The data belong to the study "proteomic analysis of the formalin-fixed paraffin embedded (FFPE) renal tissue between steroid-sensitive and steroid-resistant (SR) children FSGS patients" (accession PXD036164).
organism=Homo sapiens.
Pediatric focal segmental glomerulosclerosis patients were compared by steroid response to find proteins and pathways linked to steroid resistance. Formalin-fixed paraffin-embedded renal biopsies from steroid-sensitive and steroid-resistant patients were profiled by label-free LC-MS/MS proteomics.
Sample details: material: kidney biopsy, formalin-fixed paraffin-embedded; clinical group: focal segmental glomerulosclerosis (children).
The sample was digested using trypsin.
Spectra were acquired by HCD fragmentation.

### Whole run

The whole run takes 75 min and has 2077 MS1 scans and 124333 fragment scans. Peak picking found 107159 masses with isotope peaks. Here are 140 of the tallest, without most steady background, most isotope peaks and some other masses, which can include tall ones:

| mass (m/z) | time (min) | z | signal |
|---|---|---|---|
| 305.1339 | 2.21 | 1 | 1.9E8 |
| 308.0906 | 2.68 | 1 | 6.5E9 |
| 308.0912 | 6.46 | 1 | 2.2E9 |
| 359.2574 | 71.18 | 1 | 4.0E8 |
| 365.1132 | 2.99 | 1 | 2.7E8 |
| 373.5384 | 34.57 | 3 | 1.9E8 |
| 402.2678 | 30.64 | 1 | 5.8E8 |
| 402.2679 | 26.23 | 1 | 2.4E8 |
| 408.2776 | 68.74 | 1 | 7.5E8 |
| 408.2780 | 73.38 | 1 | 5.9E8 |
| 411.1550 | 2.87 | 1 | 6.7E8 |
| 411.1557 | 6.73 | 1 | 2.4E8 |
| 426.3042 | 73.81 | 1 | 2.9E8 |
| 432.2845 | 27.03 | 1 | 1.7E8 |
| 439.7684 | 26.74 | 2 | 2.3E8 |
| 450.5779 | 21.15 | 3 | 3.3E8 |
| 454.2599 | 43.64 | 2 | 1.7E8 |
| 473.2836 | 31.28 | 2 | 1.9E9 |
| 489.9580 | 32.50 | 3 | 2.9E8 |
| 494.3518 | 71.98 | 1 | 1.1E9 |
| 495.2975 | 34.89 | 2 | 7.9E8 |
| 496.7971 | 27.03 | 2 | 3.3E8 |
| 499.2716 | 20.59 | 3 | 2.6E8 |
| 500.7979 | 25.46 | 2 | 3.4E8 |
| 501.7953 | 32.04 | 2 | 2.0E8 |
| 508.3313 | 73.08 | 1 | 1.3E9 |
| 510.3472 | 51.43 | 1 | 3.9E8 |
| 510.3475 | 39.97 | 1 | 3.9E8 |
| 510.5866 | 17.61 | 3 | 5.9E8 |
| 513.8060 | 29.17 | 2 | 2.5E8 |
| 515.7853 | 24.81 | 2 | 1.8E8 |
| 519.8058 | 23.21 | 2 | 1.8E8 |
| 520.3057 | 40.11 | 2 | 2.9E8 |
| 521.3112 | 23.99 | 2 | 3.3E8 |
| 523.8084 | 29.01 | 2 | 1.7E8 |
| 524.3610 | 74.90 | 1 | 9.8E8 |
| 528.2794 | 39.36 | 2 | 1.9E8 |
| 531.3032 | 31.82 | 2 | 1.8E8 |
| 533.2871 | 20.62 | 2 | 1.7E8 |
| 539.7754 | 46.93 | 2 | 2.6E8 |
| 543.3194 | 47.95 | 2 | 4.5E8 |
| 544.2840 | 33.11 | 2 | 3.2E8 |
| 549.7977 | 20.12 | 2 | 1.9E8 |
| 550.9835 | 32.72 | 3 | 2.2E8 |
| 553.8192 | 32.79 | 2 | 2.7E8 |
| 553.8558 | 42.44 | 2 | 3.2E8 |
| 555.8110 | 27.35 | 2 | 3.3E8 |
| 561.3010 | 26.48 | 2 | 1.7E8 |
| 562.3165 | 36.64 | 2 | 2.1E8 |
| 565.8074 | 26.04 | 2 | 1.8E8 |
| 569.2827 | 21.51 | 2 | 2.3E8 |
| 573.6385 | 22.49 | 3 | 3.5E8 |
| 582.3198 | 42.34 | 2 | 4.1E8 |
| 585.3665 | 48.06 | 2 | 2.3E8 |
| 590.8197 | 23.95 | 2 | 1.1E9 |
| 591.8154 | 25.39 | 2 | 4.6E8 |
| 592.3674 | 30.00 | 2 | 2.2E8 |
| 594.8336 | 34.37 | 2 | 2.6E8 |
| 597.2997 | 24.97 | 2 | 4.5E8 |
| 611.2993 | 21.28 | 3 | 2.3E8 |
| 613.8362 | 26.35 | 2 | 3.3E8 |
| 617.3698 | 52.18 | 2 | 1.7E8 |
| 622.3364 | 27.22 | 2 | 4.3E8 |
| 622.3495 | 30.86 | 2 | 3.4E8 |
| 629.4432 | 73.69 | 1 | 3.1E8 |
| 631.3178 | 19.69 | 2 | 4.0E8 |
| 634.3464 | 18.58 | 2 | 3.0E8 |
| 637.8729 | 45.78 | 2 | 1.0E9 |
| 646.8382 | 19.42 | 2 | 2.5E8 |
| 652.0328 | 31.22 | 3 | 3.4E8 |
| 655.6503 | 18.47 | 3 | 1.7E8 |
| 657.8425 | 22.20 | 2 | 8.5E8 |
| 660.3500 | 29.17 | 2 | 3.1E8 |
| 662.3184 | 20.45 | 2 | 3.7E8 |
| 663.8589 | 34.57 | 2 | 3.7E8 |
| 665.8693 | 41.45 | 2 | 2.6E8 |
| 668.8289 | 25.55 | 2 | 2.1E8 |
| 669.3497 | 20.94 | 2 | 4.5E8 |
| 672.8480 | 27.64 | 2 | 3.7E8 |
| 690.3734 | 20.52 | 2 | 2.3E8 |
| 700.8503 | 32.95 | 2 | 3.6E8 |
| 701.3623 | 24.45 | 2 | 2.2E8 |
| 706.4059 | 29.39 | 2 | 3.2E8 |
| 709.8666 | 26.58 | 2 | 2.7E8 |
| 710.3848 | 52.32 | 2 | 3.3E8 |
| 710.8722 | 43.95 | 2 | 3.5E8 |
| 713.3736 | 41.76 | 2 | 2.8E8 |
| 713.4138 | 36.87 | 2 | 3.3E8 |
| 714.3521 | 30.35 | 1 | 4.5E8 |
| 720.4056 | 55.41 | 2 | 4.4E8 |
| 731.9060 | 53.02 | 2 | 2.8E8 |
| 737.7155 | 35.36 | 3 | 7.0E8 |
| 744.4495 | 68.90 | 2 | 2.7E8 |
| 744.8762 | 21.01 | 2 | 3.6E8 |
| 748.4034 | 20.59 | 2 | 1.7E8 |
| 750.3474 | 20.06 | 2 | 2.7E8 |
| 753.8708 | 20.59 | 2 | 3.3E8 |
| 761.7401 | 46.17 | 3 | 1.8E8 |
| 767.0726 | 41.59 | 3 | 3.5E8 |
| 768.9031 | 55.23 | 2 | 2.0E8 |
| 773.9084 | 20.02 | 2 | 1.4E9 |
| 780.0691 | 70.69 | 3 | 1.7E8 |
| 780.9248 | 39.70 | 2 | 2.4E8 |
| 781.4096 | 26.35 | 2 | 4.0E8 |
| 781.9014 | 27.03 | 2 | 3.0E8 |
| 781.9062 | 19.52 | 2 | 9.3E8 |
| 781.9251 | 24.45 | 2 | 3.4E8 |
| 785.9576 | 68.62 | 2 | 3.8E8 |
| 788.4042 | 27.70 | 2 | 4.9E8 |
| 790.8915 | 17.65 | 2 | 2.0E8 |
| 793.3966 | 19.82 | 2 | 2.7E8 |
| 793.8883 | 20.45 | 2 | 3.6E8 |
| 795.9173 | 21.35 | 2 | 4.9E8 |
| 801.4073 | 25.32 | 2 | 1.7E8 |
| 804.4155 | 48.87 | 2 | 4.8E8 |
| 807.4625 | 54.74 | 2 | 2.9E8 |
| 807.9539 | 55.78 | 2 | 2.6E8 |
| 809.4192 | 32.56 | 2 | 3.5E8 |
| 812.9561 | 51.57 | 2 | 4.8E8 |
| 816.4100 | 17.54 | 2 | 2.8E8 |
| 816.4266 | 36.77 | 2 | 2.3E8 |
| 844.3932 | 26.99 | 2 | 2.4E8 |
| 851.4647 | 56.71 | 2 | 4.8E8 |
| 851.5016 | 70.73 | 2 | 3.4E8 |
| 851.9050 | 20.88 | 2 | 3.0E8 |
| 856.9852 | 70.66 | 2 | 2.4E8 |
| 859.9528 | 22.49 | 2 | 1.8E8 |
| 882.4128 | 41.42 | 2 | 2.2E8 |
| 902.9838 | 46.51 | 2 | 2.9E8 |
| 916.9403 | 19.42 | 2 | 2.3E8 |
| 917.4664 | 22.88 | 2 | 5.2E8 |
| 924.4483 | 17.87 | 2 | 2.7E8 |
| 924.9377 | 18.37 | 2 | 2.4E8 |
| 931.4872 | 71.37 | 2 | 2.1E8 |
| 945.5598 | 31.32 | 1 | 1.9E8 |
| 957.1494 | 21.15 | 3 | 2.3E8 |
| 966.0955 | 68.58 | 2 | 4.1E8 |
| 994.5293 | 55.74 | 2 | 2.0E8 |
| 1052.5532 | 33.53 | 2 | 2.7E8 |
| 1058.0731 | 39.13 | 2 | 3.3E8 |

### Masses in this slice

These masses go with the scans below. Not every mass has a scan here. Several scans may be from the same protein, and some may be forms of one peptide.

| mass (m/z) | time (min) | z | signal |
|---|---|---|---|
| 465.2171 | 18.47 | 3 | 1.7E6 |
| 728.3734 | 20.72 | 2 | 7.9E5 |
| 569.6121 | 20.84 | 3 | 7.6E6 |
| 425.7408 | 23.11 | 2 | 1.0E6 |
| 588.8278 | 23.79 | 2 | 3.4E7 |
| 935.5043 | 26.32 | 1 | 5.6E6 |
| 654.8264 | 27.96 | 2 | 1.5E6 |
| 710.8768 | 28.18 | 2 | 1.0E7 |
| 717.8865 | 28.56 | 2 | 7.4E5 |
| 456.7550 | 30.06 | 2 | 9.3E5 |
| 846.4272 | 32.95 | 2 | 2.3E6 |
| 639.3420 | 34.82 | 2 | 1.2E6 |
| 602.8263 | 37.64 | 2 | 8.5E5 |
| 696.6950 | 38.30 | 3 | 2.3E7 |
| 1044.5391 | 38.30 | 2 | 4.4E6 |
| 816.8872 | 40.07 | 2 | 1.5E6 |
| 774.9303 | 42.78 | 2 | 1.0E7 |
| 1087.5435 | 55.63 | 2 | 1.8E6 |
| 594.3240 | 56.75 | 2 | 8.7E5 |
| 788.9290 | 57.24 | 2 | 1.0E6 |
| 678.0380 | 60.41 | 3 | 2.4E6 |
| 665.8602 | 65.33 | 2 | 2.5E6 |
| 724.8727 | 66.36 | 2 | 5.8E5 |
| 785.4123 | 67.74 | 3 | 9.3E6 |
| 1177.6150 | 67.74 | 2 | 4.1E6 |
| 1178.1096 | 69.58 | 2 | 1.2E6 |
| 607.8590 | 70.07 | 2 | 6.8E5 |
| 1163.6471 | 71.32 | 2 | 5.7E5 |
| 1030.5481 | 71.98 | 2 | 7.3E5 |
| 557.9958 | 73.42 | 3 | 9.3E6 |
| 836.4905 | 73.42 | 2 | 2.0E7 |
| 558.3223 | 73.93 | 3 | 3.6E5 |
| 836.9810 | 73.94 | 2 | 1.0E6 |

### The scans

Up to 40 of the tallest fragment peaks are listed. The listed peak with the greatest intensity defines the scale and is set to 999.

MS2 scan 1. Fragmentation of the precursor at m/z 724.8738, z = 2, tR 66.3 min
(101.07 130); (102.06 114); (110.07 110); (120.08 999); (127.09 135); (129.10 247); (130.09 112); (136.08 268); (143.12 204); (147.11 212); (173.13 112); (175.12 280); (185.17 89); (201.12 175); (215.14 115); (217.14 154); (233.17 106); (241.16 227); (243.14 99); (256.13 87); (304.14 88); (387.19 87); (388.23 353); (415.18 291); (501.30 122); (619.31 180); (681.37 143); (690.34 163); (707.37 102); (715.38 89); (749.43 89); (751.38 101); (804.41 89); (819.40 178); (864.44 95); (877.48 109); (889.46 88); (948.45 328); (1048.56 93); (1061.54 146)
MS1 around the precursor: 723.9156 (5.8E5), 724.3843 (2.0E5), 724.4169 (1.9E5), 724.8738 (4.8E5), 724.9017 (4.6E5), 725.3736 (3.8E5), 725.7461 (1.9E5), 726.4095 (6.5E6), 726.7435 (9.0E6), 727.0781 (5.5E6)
Candidate sequences: {"(fo)-IVFLEEASQQEK": "90%"}
Protein: Guanine deaminase (GDA, Q9Y2T3)
Labelled peaks:
Q immonium	101.07
E immonium	102.06
F immonium	120.08
y(1)-H2O	129.10
y(1)-NH3	130.09
y(1)	147.11
b(2)	241.16
y(3)-NH3	387.19
b(3)	388.23
b(4)	501.30
y(5)	619.31
y(6)	690.34
y(7)	819.40

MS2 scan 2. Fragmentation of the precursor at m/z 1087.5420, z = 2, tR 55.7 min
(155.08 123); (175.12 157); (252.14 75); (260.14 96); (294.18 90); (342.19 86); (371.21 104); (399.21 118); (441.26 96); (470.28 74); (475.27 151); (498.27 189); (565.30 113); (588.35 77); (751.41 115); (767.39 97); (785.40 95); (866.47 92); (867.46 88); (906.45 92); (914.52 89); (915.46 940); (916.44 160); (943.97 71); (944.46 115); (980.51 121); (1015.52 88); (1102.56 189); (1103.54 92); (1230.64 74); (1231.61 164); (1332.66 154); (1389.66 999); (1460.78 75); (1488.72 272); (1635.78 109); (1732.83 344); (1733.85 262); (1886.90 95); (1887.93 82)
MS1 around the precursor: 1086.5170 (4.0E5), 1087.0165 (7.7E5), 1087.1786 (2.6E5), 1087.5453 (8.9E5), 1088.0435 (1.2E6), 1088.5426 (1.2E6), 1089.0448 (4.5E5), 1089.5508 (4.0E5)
Candidate sequences: {"TWGPPFVGTESTYYLSVNR": "99%"}
Protein: Succinyl-CoA:glutarate CoA-transferase (SUGCT, Q9HAC7)
Labelled peaks:
internal GP	155.08
y(1)	175.12
internal GPP	252.14
a(2)	260.14
internal GPPF	399.21
y(4)	475.27
internal PPFVG	498.27
y(5)	588.35
y(6)	751.41
b(7)-H2O	767.39
b(7)	785.40
y(16)-H2O^2	906.45
y(16)^2	915.46
y(17)^2	943.97
y(17)^2 isotope	944.46
y(8)	1015.52
y(9)	1102.56
y(10)	1231.61
y(11)	1332.66
y(12)	1389.66
y(13)	1488.72
y(14)	1635.78
y(15)	1732.83
y(17)	1886.90

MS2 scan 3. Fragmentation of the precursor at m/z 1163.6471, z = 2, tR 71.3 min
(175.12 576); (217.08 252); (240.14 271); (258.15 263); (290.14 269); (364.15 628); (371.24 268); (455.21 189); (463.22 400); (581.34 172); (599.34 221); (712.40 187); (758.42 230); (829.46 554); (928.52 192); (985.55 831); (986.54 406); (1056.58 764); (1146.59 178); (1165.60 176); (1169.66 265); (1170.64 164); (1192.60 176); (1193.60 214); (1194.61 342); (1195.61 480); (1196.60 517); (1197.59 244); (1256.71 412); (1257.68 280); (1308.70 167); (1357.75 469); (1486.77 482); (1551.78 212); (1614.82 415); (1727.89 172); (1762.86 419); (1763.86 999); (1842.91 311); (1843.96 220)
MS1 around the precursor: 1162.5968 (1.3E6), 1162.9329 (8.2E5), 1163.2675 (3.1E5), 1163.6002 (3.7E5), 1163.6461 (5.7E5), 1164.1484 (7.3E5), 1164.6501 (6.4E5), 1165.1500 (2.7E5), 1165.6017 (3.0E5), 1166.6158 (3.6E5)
Candidate sequences: {"GTVLLDLQETSLAGVANQLLDR": "99%"}
Protein: Band 3 anion transport protein (SLC4A1, P02730)
Labelled peaks:
y(1)	175.12
b(3)-H2O	240.14
y(2)	290.14
b(6)-H2O	581.34
b(6)	599.34
y(6)	758.42
y(7)	829.46
y(8)	928.52
y(9)	985.55
y(10)	1056.58
y(11)	1169.66
y(12)	1256.71
y(13)	1357.75
y(14)	1486.77
y(15)	1614.82

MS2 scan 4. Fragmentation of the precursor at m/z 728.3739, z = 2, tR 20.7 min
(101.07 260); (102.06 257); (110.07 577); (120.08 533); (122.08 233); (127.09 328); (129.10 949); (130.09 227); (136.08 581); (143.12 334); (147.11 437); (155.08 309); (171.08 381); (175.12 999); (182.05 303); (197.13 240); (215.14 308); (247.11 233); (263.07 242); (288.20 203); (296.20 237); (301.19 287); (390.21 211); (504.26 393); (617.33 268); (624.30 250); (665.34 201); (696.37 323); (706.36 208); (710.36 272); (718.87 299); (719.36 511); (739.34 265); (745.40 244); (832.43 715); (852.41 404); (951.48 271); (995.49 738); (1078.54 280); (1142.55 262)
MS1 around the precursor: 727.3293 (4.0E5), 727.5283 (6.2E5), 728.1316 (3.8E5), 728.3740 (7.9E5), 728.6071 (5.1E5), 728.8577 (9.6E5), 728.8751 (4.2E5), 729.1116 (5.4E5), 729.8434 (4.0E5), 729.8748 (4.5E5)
Candidate sequences: {"LTVM(ox)YSQINGASR": "99%"}
Protein: E3 ubiquitin/ISG15 ligase TRIM25 (TRIM25, Q14258)
Labelled peaks:
Q immonium	101.07
Y immonium	136.08
y(1)	175.12
b(2)-H2O	197.13
b(2)	215.14
b(3)-H2O	296.20
y(4)	390.21
y(5)	504.26
y(6)	617.33
b(5)	624.30
p-CH4SO^2	696.37
p-H2O^2	719.36
y(7)	745.40
y(8)	832.43
y(9)	995.49

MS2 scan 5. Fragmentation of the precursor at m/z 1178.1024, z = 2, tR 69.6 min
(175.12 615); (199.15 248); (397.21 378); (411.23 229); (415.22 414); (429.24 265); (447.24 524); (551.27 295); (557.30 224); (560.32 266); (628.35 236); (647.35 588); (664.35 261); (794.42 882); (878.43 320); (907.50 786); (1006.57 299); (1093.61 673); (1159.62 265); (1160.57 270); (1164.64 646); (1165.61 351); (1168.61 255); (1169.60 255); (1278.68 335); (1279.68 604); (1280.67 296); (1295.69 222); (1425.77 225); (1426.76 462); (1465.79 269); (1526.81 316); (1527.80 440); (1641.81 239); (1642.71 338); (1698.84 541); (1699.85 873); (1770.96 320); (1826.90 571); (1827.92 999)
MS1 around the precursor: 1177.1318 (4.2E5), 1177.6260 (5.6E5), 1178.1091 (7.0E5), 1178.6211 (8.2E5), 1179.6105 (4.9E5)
Candidate sequences: {"VVDTLGAGDTFN(deam)ASVIFSLSQGR": "95%"}
Protein: Ketohexokinase (KHK, P50053)
Labelled peaks:
y(1)	175.12
b(2)	199.15
b(4)-H2O	397.21
b(4)	415.22
internal VDTL	429.24
y(4)	447.24
y(5)	560.32
y(6)	647.35
y(7)	794.42
y(8)	907.50
y(9)	1006.57
y(10)	1093.61
y(11)	1164.64
p-NH3^2	1169.60
y(12)	1279.68
y(13)	1426.76
y(14)	1527.80
y(16)	1699.85
y(18)	1827.92

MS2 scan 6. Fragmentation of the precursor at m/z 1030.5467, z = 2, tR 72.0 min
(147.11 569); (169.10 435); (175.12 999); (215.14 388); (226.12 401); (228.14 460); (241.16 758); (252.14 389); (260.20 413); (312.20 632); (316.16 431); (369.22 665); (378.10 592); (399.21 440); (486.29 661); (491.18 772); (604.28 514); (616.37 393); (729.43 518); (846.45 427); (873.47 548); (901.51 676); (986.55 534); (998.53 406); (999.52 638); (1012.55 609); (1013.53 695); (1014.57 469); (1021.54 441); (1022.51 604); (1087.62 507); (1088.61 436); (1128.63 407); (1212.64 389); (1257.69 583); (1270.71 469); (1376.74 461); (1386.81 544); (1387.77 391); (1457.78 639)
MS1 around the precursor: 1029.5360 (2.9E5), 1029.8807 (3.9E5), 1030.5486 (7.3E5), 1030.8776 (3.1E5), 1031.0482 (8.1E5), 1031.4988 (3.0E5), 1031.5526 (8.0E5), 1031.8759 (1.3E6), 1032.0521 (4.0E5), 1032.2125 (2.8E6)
Candidate sequences: {"(fo)-VLAGPFATM(ox)NLGDLGAEVIK": "35%"}
Protein: Succinyl-CoA:glutarate CoA-transferase (SUGCT, Q9HAC7), if the peptide is right
Labelled peaks:
y(1)	147.11
internal AGP	226.12
b(2)	241.16
y(2)	260.20
b(3)	312.20
b(4)	369.22
y(6)	616.37
y(16)^2	846.45
y(9)	901.51
p-H2O^2	1021.54
y(11)	1128.63
y(13)	1376.74

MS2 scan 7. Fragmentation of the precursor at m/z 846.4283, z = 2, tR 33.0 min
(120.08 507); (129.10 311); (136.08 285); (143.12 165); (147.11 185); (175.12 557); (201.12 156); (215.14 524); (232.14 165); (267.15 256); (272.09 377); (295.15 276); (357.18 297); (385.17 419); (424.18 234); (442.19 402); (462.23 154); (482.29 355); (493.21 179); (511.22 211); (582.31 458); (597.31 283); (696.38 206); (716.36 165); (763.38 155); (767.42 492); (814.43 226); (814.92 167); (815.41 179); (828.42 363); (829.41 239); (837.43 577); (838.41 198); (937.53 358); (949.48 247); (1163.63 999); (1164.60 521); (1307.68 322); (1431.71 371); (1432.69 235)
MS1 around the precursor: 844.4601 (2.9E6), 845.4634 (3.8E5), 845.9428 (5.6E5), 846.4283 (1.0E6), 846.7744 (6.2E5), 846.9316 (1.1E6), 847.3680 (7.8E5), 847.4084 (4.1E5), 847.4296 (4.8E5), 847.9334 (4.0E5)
Candidate sequences: {"(fo)-QDLGSPEGIAVDHLGR": "90%"}
Protein: Nidogen-1 (NID1, P14543)
Labelled peaks:
y(1)	175.12
y(2)	232.14
b(2)	272.09
a(3)	357.18
b(3)	385.17
b(4)-H2O	424.18
b(4)	442.19
y(4)	482.29
b(5)-H2O	511.22
y(11)^2	582.31
y(5)	597.31
y(6)	696.38
y(7)	767.42
p-H2O^2	837.43
y(9)	937.53
y(11)	1163.63
y(13)	1307.68

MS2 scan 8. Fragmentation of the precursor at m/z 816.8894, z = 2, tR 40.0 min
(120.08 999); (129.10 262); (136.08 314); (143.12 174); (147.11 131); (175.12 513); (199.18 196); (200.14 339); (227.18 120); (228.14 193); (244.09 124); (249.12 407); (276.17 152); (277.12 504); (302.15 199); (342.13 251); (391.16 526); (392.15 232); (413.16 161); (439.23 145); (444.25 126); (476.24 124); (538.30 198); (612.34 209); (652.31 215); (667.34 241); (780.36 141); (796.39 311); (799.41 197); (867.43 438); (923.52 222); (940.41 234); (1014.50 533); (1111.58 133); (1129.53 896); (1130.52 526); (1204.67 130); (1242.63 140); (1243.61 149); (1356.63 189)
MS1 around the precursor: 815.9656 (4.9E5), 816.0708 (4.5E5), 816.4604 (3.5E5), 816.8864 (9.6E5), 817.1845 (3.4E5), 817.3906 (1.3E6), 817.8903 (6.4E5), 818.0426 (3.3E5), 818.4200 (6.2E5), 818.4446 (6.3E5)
Candidate sequences: {"FQ(deam)NIDFAEEVYTR": "98%"}
Protein: Guanine deaminase (GDA, Q9Y2T3)
Labelled peaks:
F immonium	120.08
Y immonium	136.08
y(1)	175.12
internal NI-CO	200.14
internal NI	228.14
internal Q(deam)N	244.09
a(2)	249.12
b(2)	277.12
b(3)	391.16
y(3)	439.23
y(4)	538.30
y(5)	667.34
y(6)	796.39
y(7)	867.43
y(8)	1014.50
y(9)	1129.53
y(11)	1356.63

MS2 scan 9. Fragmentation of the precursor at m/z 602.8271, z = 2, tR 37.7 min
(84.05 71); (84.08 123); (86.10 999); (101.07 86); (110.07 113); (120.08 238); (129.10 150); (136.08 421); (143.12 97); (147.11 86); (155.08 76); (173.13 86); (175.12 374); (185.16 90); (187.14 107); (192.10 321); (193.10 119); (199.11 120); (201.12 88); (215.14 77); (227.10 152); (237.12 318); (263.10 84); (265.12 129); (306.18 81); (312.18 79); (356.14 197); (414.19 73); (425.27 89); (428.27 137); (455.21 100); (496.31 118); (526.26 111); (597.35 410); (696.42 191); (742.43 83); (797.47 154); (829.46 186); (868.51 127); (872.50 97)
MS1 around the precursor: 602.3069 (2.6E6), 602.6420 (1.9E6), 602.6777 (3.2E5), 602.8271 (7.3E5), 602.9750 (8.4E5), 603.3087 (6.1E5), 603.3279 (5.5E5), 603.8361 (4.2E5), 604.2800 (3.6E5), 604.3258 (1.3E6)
Candidate sequences: {"(fo)-YALSNSIGPVR": "85%"}
Protein: Nidogen-1 (NID1, P14543)
Labelled peaks:
L/I immonium	86.10
Y immonium	136.08
y(1)	175.12
y(6)-NH3^2	306.18
y(4)	428.27
y(7)	742.43
y(8)	829.46

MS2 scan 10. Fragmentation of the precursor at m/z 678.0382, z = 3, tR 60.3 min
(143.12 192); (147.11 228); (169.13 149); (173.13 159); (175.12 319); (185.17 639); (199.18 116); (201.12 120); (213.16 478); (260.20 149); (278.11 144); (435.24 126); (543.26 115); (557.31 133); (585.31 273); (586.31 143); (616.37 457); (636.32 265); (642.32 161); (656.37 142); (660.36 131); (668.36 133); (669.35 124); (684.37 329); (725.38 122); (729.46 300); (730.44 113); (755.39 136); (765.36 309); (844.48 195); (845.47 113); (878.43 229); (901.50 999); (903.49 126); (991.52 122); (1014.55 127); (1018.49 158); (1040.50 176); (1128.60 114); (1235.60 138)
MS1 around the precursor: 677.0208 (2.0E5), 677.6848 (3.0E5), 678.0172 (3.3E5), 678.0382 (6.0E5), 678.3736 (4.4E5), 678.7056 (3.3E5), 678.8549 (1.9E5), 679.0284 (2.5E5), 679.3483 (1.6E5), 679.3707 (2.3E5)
Candidate sequences: {"VLAGPFATM(ox)NLGDLGAEVIK": "99%"}
Protein: Succinyl-CoA:glutarate CoA-transferase (SUGCT, Q9HAC7)
Labelled peaks:
y(1)	147.11
a(2)	185.17
b(2)	213.16
y(2)	260.20
y(6)	616.37
b(7)	656.37
y(7)	729.46
y(8)	844.48
y(9)	901.50
b(10)	1018.49

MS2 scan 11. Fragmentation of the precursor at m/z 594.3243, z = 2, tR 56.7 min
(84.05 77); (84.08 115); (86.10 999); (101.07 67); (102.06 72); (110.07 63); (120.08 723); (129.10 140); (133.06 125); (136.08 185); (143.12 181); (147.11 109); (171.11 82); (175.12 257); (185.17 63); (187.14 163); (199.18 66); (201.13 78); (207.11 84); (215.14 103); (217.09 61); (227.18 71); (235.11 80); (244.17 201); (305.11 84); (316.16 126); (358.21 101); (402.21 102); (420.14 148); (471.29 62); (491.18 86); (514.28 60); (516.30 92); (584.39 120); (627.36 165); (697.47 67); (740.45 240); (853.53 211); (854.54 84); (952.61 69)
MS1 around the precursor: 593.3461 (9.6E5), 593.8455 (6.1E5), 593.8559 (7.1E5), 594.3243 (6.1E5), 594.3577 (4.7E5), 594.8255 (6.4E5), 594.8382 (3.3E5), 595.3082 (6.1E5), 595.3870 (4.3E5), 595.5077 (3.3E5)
Candidate sequences: {"(fo)-EFDAILINPK": "90%"}
Protein: Guanine deaminase (GDA, Q9Y2T3)
Labelled peaks:
E-H2O immonium	84.05
K-NH3 immonium	84.08
L/I immonium	86.10
E immonium	102.06
F immonium	120.08
y(1)-H2O	129.10
y(1)	147.11
internal IL-CO	199.18
internal IL	227.18
y(2)	244.17
b(2)	305.11
y(3)	358.21
b(3)	420.14
y(4)	471.29
b(4)	491.18
y(5)	584.39
y(6)	697.47

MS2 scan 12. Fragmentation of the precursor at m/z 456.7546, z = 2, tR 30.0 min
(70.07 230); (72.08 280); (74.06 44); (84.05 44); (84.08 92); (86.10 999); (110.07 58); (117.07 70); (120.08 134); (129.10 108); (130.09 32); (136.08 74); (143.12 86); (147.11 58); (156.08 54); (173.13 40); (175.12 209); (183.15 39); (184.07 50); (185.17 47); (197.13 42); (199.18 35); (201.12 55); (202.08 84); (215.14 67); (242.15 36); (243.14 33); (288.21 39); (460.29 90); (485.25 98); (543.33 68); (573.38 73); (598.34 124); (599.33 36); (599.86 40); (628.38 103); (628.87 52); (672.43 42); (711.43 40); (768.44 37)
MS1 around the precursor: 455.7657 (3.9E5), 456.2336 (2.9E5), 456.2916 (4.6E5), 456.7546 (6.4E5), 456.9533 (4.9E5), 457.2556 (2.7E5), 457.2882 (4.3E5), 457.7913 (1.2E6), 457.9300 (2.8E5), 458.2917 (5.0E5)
Candidate sequences: {"(cam)-SGLIFYR": "85%"}
Protein: Serine hydroxymethyltransferase, mitochondrial (SHMT2, P34897)
Labelled peaks:
L/I immonium	86.10
a(1)	117.07
F immonium	120.08
Y immonium	136.08
y(1)	175.12
b(2)-H2O	184.07
b(2)	202.08
y(3)	485.25
y(4)	598.34
y(6)	768.44

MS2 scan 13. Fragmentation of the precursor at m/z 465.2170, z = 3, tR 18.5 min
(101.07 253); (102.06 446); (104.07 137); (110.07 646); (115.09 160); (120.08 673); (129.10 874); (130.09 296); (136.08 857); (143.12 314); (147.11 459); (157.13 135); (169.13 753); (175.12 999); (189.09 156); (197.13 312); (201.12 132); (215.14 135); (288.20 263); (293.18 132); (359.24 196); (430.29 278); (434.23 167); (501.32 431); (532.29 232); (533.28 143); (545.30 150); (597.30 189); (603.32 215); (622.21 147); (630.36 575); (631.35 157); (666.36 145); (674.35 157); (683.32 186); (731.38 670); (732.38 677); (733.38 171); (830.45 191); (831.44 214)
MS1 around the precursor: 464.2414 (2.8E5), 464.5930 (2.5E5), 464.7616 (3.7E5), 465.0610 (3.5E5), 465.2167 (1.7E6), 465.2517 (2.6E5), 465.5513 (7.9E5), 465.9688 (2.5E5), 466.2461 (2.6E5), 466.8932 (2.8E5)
Candidate sequences: {"SEEEM(ox)AAEAAALR": "99%"}
Protein: Bis(5'-adenosyl)-triphosphatase (FHIT, P49789)
Labelled peaks:
E immonium	102.06
y(1)	175.12
a(2)	189.09
y(2)	288.20
y(3)	359.24
y(4)	430.29
y(5)	501.32
b(5)	622.21
y(6)	630.36

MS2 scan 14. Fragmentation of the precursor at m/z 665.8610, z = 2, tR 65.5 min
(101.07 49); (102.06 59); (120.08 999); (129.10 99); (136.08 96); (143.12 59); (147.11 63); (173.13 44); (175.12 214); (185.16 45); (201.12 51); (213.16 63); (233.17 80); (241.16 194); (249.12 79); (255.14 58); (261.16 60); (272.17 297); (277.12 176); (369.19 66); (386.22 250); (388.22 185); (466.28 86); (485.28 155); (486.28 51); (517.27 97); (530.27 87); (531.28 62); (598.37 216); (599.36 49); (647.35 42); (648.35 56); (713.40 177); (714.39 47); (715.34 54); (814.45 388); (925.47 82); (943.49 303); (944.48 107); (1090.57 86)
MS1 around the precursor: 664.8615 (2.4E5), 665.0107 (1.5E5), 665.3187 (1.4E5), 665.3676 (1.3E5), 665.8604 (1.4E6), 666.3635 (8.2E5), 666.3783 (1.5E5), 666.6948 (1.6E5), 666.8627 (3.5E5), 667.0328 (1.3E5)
Candidate sequences: {"(fo)-VLFETDLVNPR": "90%"}
Protein: Nidogen-1 (NID1, P14543)
Labelled peaks:
E immonium	102.06
F immonium	120.08
y(1)	175.12
a(2)	213.16
internal LF-CO	233.17
b(2)	241.16
internal FE-CO	249.12
y(2)-NH3	255.14
internal LF	261.16
y(2)	272.17
internal FE	277.12
y(3)-NH3	369.19
y(3)	386.22
b(3)	388.22
y(4)	485.28
b(4)	517.27
y(5)	598.37
y(6)	713.40
b(6)-H2O	715.34
y(7)	814.45
y(8)-H2O	925.47
y(8)	943.49
y(9)	1090.57

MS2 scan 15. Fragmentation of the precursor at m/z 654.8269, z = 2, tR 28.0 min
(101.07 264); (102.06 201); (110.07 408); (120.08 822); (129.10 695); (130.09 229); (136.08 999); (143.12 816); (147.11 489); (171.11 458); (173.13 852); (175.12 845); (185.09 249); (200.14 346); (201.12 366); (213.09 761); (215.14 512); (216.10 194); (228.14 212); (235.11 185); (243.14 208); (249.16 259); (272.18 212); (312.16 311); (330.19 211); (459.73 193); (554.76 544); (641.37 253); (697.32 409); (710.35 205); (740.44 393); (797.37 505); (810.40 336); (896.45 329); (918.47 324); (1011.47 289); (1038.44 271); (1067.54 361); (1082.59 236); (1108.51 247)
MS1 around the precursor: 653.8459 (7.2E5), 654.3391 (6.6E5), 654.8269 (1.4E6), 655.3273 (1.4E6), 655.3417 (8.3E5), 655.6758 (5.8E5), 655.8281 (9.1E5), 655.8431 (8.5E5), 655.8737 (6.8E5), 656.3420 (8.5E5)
Candidate sequences: {"SLPDVSATDFEK": "99%"}
Protein: Ketohexokinase (KHK, P50053)
Labelled peaks:
E immonium	102.06
F immonium	120.08
y(1)-H2O	129.10
y(1)-NH3	130.09
y(1)	147.11
a(2)	173.13
b(2)	201.12
internal PDV	312.16
y(10)^2	554.76
y(6)	710.35
y(7)	797.37
y(8)	896.45
y(9)	1011.47
y(10)	1108.51

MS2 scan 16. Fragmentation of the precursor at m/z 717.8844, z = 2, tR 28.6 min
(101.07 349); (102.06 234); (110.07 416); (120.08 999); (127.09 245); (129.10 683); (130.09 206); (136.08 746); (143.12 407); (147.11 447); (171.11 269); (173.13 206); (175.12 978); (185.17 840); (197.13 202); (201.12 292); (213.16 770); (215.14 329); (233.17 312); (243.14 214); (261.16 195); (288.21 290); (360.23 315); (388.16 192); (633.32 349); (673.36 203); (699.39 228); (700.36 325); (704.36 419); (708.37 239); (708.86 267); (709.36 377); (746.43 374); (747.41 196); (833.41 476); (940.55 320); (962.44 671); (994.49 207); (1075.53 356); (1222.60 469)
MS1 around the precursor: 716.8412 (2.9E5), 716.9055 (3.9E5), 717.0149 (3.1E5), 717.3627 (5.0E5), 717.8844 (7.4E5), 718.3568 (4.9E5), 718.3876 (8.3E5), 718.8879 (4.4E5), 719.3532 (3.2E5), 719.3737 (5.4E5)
Candidate sequences: {"IVFLEEASQQE(me)K": "85%"}
Protein: Guanine deaminase (GDA, Q9Y2T3)
Labelled peaks:
Q immonium	101.07
E immonium	102.06
F immonium	120.08
y(1)-H2O	129.10
y(1)-NH3	130.09
y(1)	147.11
a(2)	185.17
b(2)	213.16
internal FL	261.16
y(5)	633.32
y(6)	704.36
p-NH3^2	709.36
y(7)	833.41
y(8)	962.44
y(9)	1075.53
y(10)	1222.60

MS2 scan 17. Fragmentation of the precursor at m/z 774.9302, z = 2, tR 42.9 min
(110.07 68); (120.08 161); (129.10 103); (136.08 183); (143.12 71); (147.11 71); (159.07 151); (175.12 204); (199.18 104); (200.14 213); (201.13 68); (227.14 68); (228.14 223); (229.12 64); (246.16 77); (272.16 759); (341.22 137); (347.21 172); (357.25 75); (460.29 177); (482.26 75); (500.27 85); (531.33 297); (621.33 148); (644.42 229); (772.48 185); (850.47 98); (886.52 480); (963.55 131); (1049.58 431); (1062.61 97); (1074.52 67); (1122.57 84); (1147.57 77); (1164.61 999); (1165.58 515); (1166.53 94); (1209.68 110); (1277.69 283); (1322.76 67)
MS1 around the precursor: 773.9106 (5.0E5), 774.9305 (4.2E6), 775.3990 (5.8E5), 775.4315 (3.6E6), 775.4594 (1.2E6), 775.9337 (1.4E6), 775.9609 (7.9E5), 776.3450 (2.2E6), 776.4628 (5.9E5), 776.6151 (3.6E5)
Candidate sequences: {"TGLIDYNQLALTAR": "99%"}
Protein: Serine hydroxymethyltransferase, mitochondrial (SHMT2, P34897)
Labelled peaks:
Y immonium	136.08
y(1)	175.12
y(2)	246.16
b(3)	272.16
y(3)	347.21
y(4)	460.29
b(5)-H2O	482.26
b(5)	500.27
y(5)	531.33
y(6)	644.42
y(7)	772.48
y(8)	886.52
y(9)	1049.58
y(10)-NH3	1147.57
y(10)	1164.61
y(11)	1277.69

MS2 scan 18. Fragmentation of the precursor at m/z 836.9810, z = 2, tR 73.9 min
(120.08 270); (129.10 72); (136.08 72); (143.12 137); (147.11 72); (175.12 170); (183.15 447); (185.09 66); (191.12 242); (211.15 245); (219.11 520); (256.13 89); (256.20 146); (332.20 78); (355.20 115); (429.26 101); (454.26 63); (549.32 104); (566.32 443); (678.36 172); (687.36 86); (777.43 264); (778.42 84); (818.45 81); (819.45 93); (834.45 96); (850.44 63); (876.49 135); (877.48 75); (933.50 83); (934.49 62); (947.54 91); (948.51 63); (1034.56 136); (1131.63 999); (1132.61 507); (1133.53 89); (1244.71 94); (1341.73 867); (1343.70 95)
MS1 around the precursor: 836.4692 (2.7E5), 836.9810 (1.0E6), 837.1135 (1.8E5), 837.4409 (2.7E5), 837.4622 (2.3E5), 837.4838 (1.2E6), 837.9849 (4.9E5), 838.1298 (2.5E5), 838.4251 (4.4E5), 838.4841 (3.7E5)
Candidate sequences: {"AFIPLPSAVVQ(deam)AVFGR": "98%"}
Protein: Epimerase family protein SDR39U1 (SDR39U1, Q9NRG7)
Labelled peaks:
F immonium	120.08
y(1)	175.12
internal IP-CO	183.15
internal PS	185.09
a(2)	191.12
internal IP	211.15
b(2)	219.11
internal PSA	256.13
b(3)	332.20
internal PSAV	355.20
y(5)	549.32
y(11)^2	566.32
y(6)	678.36
y(7)	777.43
y(8)	876.49
y(9)	947.54
y(10)	1034.56
y(11)	1131.63
y(12)	1244.71
y(13)	1341.73

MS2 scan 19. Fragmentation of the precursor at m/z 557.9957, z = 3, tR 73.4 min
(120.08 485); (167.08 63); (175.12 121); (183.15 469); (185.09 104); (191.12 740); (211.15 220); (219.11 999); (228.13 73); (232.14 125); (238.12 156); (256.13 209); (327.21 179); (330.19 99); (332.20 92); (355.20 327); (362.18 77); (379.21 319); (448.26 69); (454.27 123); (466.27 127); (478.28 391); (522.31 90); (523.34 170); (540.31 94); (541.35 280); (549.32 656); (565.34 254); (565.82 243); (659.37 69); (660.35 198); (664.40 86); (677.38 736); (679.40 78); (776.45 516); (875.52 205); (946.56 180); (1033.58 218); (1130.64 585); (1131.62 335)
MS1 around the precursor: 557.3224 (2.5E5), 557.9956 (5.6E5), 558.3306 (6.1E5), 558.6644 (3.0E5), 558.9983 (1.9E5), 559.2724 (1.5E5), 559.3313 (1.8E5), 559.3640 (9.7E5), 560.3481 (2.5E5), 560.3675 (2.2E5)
Against scan 18, the neutral mass is about 0.98 Da lighter. The peaks in common include scan 18's b(2), b(3), y(1) and y(5). Shifted by that mass: scan 18's y(6) to 677.38, y(7) to 776.45, y(8) to 875.52, y(9) to 946.56, y(10) to 1033.58.
Candidate sequences: {"AFIPLPSAVVQAVFGR": "99%"}
Protein: Epimerase family protein SDR39U1 (SDR39U1, Q9NRG7)
Labelled peaks:
F immonium	120.08
internal PS-H2O	167.08
y(1)	175.12
internal IP-CO	183.15
internal PS	185.09
a(2)	191.12
internal IP	211.15
b(2)	219.11
internal VQ	228.13
y(2)	232.14
internal VVQ	327.21
b(3)	332.20
internal PSAV	355.20
y(3)-NH3	362.18
y(3)	379.21
internal PSAVV	454.27
internal PLPSA	466.27
y(4)	478.28
y(5)	549.32
internal PLPSAV	565.34
y(11)^2	565.82
y(6)-NH3	660.35
y(6)	677.38
y(7)	776.45
y(8)	875.52
y(9)	946.56
y(10)	1033.58
y(11)	1130.64

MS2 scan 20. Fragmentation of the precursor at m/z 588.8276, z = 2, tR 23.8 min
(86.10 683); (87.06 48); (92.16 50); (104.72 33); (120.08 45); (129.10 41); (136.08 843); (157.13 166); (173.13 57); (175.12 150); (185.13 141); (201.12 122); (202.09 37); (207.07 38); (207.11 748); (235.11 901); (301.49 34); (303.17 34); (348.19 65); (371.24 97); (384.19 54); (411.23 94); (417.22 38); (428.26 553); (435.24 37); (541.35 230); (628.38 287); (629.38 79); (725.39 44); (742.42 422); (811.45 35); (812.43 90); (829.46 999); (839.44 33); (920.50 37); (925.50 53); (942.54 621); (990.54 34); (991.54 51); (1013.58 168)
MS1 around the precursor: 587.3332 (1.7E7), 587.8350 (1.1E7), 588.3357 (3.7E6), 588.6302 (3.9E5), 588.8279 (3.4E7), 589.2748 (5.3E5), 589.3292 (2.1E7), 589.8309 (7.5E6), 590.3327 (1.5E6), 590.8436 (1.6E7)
Relative to scan 9, the neutral mass is about 28.00 Da lighter. Recurring here: that scan's y(1), y(4), y(7) and y(8).
Candidate sequences: {"YALSNSIGPVR": "99%"}
Protein: Nidogen-1 (NID1, P14543)
Labelled peaks:
L/I immonium	86.10
N immonium	87.06
Y immonium	136.08
internal AL-CO	157.13
internal LS-CO	173.13
y(1)	175.12
internal AL	185.13
internal LS	201.12
a(2)	207.11
b(2)	235.11
b(3)	348.19
y(3)	371.24
y(4)-NH3	411.23
b(4)-H2O	417.22
y(4)	428.26
y(5)	541.35
y(6)	628.38
y(7)-NH3	725.39
y(7)	742.42
y(8)-H2O	811.45
y(8)-NH3	812.43
y(8)	829.46
y(9)	942.54
y(10)	1013.58

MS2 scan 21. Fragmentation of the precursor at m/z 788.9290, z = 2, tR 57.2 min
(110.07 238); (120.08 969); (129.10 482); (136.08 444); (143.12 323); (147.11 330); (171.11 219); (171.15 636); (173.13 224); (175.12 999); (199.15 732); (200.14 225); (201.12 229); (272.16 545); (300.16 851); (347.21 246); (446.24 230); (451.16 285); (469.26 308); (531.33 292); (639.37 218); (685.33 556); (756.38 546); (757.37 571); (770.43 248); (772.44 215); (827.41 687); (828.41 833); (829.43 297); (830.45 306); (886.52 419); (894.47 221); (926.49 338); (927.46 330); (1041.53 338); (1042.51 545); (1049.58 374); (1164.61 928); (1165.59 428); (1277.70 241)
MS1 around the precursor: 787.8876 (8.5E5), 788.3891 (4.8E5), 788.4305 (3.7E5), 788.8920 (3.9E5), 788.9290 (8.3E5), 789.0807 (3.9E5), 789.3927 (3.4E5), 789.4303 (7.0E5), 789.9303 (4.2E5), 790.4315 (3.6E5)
Compared with scan 17, the neutral mass is about 28.00 Da heavier. The peaks in common include scan 17's y(1), y(3), y(5), y(8), y(9), y(10) and y(11). Moved by the same mass: scan 17's b(3) to 300.16.
Candidate sequences: {"(fo)-TGLIDYNQLALTAR": "85%"}
Protein: Serine hydroxymethyltransferase, mitochondrial (SHMT2, P34897)
Labelled peaks:
Y immonium	136.08
y(1)	175.12
a(3)	272.16
b(3)	300.16
y(3)	347.21
y(5)	531.33
y(8)	886.52
y(9)	1049.58
y(10)	1164.61
y(11)	1277.70

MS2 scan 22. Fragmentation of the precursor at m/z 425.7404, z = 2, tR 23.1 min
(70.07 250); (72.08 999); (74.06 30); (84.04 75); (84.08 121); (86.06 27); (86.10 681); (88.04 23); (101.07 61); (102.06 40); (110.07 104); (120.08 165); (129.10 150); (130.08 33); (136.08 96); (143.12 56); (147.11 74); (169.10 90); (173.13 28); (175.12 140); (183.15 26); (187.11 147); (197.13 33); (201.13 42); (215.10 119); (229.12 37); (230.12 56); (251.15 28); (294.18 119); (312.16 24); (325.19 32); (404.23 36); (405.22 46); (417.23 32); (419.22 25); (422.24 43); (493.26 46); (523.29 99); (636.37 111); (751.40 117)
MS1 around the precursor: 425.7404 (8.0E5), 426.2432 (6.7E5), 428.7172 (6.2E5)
Candidate sequences: {"VDLTQFK": "99%"}
Protein: Ketohexokinase (KHK, P50053)
Labelled peaks:
V immonium	72.08
T immonium	74.06
Q-NH3 immonium	84.04
K-NH3 immonium	84.08
L/I immonium	86.10
D immonium	88.04
Q immonium	101.07
F immonium	120.08
y(1)-H2O	129.10
y(1)-NH3	130.08
y(1)	147.11
a(2)	187.11
internal DL-CO	201.13
b(2)	215.10
internal DL	229.12
internal TQ	230.12
y(2)	294.18
y(3)-H2O	404.23
y(3)-NH3	405.22
y(3)	422.24
y(4)	523.29
y(5)	636.37
y(6)	751.40

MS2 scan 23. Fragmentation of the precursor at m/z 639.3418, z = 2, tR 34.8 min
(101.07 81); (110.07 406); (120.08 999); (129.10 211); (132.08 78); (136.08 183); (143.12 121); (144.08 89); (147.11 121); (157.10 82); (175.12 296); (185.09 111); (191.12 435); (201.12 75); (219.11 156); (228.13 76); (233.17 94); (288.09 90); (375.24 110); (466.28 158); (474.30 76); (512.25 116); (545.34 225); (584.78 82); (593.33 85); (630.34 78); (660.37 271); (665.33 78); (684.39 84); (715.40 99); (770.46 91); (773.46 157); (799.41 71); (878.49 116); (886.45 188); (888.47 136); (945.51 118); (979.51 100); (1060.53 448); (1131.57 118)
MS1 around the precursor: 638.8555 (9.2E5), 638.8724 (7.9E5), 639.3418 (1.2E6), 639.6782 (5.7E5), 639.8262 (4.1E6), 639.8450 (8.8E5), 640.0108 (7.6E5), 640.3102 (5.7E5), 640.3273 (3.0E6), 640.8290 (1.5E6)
Candidate sequences: {"(fo)-LLHSDAFPPPR": "70%"}
Protein: Ketohexokinase (KHK, P50053), if the peptide is right
Labelled peaks:
H immonium	110.07
F immonium	120.08
y(1)	175.12
y(4)	466.28
y(9)^2	512.25
p-H2O^2	630.34
b(6)	665.33
y(6)	684.39
y(7)	799.41
y(8)	886.45

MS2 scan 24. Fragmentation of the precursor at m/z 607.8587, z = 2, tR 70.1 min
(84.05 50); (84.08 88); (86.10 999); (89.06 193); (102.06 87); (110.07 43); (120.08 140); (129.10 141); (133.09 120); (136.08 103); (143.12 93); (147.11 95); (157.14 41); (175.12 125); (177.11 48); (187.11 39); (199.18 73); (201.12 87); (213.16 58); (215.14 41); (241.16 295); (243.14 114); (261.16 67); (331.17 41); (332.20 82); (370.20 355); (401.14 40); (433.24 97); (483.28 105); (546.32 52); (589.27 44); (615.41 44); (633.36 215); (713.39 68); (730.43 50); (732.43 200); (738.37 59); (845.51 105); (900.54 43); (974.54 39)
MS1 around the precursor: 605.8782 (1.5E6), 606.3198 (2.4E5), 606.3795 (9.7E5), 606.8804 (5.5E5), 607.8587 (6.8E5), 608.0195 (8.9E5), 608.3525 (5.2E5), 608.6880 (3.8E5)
Candidate sequences: {"(fo)-VLELVSITANK": "90%"}
Protein: Serine hydroxymethyltransferase, mitochondrial (SHMT2, P34897)
Labelled peaks:
E-H2O immonium	84.05
K-NH3 immonium	84.08
L/I immonium	86.10
E immonium	102.06
y(1)-H2O	129.10
y(1)	147.11
internal VS	187.11
internal SI	201.12
a(2)	213.16
internal IT	215.14
b(2)	241.16
internal LE	243.14
y(2)	261.16
y(3)	332.20
b(3)	370.20
y(4)	433.24
b(4)	483.28
y(5)	546.32
y(6)	633.36
y(7)	732.43
y(8)	845.51
y(9)	974.54

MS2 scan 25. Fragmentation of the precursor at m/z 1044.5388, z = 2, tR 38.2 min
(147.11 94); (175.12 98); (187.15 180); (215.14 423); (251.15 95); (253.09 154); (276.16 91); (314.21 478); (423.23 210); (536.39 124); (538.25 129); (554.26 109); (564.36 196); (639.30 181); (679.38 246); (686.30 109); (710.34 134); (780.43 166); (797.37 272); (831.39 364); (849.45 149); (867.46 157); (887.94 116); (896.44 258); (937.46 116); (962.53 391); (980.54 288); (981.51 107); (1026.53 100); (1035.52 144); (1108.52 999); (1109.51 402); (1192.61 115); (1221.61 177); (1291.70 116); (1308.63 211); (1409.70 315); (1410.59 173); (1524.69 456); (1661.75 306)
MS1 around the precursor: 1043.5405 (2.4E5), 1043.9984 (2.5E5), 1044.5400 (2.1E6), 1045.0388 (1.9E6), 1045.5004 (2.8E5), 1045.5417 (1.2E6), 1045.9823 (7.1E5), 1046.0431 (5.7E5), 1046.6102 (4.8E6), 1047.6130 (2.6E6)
Relative to scan 15, this peptide measures about 779.42 Da heavier. The peaks in common include that scan's y(1), y(6), y(7), y(8) and y(10). Shifted by that mass: scan 15's b(2) to 980.54 (b(9) here).
Candidate sequences: {"TIVLHDTSLPDVSATDFEK": "99%"}
Protein: Ketohexokinase (KHK, P50053)
Labelled peaks:
y(1)	147.11
a(2)	187.15
b(2)	215.14
internal LH	251.15
internal HD	253.09
y(2)	276.16
b(3)	314.21
y(3)	423.23
y(4)	538.25
b(5)	564.36
y(5)	639.30
b(6)	679.38
y(6)	710.34
b(7)	780.43
y(7)	797.37
y(15)^2	831.39
b(8)-H2O	849.45
b(8)	867.46
y(16)^2	887.94
y(8)	896.44
y(17)^2	937.46
b(9)-H2O	962.53
b(9)	980.54
p-H2O^2	1035.52
y(10)	1108.52
b(11)	1192.61
y(11)	1221.61
b(12)	1291.70
y(12)	1308.63
y(13)	1409.70
y(14)	1524.69
y(15)	1661.75

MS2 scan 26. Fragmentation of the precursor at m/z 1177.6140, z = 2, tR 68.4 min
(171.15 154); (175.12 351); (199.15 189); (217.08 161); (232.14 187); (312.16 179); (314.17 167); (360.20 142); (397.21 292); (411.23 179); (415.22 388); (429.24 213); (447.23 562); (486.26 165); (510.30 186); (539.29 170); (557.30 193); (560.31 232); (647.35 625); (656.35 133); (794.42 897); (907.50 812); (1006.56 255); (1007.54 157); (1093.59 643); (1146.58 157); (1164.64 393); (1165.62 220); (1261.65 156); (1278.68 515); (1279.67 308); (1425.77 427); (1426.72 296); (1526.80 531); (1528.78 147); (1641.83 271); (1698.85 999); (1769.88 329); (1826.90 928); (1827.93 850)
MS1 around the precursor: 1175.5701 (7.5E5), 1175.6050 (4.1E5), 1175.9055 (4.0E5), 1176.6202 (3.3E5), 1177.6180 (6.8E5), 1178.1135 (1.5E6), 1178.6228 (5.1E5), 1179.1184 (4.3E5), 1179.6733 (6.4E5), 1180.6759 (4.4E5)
Compared with scan 5, the neutral mass is about 0.98 Da lighter. Shared peaks include that scan's y(4), y(5), y(6), y(7), y(8), y(9), y(10) and y(11). Shifted by that mass: that scan's y(12) to 1278.68, y(13) to 1425.77, y(14) to 1526.80, y(16) to 1698.85.
Candidate sequences: {"VVDTLGAGDTFNASVIFSLSQGR": "99%"}
Protein: Ketohexokinase (KHK, P50053)
Labelled peaks:
a(2)	171.15
y(1)	175.12
b(2)	199.15
internal DT	217.08
y(2)	232.14
b(3)	314.17
y(3)	360.20
b(4)-H2O	397.21
b(4)	415.22
y(4)	447.23
y(5)	560.31
y(6)	647.35
b(7)	656.35
y(7)	794.42
y(8)	907.50
y(9)	1006.56
y(10)	1093.59
y(11)	1164.64
y(12)-NH3	1261.65
y(12)	1278.68
y(13)	1425.77
y(14)	1526.80
y(15)	1641.83
y(16)	1698.85
y(17)	1769.88
y(18)	1826.90

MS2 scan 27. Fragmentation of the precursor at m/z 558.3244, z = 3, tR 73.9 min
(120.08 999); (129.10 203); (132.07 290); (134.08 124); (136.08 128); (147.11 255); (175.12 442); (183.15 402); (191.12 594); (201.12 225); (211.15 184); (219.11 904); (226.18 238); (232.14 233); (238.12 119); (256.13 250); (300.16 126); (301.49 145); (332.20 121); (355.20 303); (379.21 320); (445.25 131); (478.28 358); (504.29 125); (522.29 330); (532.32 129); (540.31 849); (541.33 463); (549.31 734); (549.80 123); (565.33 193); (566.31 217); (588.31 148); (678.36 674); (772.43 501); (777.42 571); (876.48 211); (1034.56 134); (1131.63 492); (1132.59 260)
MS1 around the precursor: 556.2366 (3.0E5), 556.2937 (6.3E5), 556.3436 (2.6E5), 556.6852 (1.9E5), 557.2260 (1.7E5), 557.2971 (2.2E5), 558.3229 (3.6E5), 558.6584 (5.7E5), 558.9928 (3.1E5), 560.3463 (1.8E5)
Same neutral mass as scan 18, in a different charge state and at about the same time. Shared peaks include that scan's y(1), y(5), y(6), y(7), y(8), y(10), y(11) and y(11)^2.
Candidate sequences: {"AFIPLPSAVVQ(deam)AVFGR": "99%"}
Protein: Epimerase family protein SDR39U1 (SDR39U1, Q9NRG7)
Labelled peaks:
F immonium	120.08
y(1)	175.12
internal IP-CO	183.15
a(2)	191.12
internal IP	211.15
b(2)	219.11
y(2)	232.14
internal PSA-H2O	238.12
internal PSA	256.13
b(3)	332.20
internal PSAV	355.20
y(3)	379.21
y(4)	478.28
y(5)	549.31
y(11)^2	566.31
y(6)	678.36
y(7)	777.42
y(8)	876.48
y(10)	1034.56
y(11)	1131.63

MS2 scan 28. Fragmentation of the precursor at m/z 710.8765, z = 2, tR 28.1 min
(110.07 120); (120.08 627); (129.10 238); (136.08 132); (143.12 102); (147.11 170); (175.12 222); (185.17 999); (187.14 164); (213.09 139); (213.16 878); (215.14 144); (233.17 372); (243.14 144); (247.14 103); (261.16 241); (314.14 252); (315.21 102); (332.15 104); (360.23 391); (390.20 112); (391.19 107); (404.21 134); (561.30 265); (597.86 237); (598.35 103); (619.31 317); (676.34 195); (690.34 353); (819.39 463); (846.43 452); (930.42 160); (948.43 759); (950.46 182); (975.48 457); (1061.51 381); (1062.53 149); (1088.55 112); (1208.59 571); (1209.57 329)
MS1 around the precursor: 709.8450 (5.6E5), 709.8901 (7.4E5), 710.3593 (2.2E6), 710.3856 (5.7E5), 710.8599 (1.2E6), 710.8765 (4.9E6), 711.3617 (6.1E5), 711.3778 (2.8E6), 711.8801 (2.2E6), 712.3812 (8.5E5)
Compared with scan 16, this peptide measures about 14.02 Da lighter. Shared peaks include scan 16's b(2) and y(1). Shifted by that mass: scan 16's y(5) to 619.31, y(6) to 690.34, y(7) to 819.39, y(8) to 948.43, y(9) to 1061.51.
Candidate sequences: {"IVFLEEASQQEK": "99%"}
Protein: Guanine deaminase (GDA, Q9Y2T3)
Labelled peaks:
F immonium	120.08
y(1)-H2O	129.10
y(1)	147.11
a(2)	185.17
b(2)	213.16
internal LE-CO	215.14
internal FL-CO	233.17
internal LE	243.14
internal VF	247.14
internal FL	261.16
b(3)	360.23
internal FLE	390.20
y(3)	404.21
y(5)	619.31
y(6)	690.34
y(7)	819.39
y(8)-H2O	930.42
y(8)	948.43
y(9)	1061.51
y(10)	1208.59

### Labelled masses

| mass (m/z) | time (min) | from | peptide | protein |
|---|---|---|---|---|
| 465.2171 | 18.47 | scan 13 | SEEEM(ox)AAEAAALR | FHIT |
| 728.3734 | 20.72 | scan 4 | LTVM(ox)YSQINGASR | TRIM25 |
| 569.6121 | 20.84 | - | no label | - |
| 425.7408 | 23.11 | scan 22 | VDLTQFK | KHK |
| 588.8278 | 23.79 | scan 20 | YALSNSIGPVR | NID1 |
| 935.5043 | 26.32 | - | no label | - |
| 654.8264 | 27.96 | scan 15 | SLPDVSATDFEK | KHK |
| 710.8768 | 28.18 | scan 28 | IVFLEEASQQEK | GDA |
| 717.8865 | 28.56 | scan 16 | IVFLEEASQQE(me)K | GDA |
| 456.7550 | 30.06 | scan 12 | (cam)-SGLIFYR | SHMT2 |
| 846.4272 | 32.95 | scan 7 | (fo)-QDLGSPEGIAVDHLGR | NID1 |
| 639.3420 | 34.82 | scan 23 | (fo)-LLHSDAFPPPR (uncertain) | KHK, if the peptide is right |
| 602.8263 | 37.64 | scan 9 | (fo)-YALSNSIGPVR | NID1 |
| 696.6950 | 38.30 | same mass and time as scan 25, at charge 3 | TIVLHDTSLPDVSATDFEK | KHK |
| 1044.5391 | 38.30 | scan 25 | TIVLHDTSLPDVSATDFEK | KHK |
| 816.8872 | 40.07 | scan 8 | FQ(deam)NIDFAEEVYTR | GDA |
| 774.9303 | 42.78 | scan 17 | TGLIDYNQLALTAR | SHMT2 |
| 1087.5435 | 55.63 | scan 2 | TWGPPFVGTESTYYLSVNR | SUGCT |
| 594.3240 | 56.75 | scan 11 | (fo)-EFDAILINPK | GDA |
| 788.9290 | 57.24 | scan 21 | (fo)-TGLIDYNQLALTAR | SHMT2 |
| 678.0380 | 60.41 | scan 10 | VLAGPFATM(ox)NLGDLGAEVIK | SUGCT |
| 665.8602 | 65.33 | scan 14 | (fo)-VLFETDLVNPR | NID1 |
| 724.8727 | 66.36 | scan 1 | (fo)-IVFLEEASQQEK | GDA |
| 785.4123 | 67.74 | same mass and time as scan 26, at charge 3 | VVDTLGAGDTFNASVIFSLSQGR | KHK |
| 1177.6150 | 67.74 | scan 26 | VVDTLGAGDTFNASVIFSLSQGR | KHK |
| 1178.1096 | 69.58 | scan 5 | VVDTLGAGDTFN(deam)ASVIFSLSQGR | KHK |
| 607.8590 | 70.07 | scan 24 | (fo)-VLELVSITANK | SHMT2 |
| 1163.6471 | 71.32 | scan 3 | GTVLLDLQETSLAGVANQLLDR | SLC4A1 |
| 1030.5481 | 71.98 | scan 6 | (fo)-VLAGPFATM(ox)NLGDLGAEVIK (only a guess) | SUGCT, if the peptide is right |
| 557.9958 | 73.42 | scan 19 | AFIPLPSAVVQAVFGR | SDR39U1 |
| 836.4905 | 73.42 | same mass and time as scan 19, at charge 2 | AFIPLPSAVVQAVFGR | SDR39U1 |
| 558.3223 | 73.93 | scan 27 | AFIPLPSAVVQ(deam)AVFGR | SDR39U1 |
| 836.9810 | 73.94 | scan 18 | AFIPLPSAVVQ(deam)AVFGR | SDR39U1 |

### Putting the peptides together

- Scans 1, 8, 11, 16 and 28: 3 peptides of Guanine deaminase (GDA, Q9Y2T3). These scans cover residues 42-53, 114-126 and 394-403 of its 454 residues.
- Scans 2 and 10: 2 peptides of Succinyl-CoA:glutarate CoA-transferase (SUGCT, Q9HAC7). These scans cover residues 52-71 and 83-101 of its 438 residues. Scan 6 may belong here too.
- Scans 5, 15, 22, 25 and 26: 4 peptides of Ketohexokinase (KHK, P50053). These scans cover residues 109-134 and 250-272 of its 298 residues. Scan 23 may belong here too.
- Scans 7, 9, 14 and 20: 3 peptides of Nidogen-1 (NID1, P14543). These scans cover residues 651-661, 1018-1033 and 1057-1067 of its 1247 residues.
- Scans 12, 17, 21 and 24: 3 peptides of Serine hydroxymethyltransferase, mitochondrial (SHMT2, P34897). These scans cover residues 201-214, 287-293 and 399-409 of its 504 residues.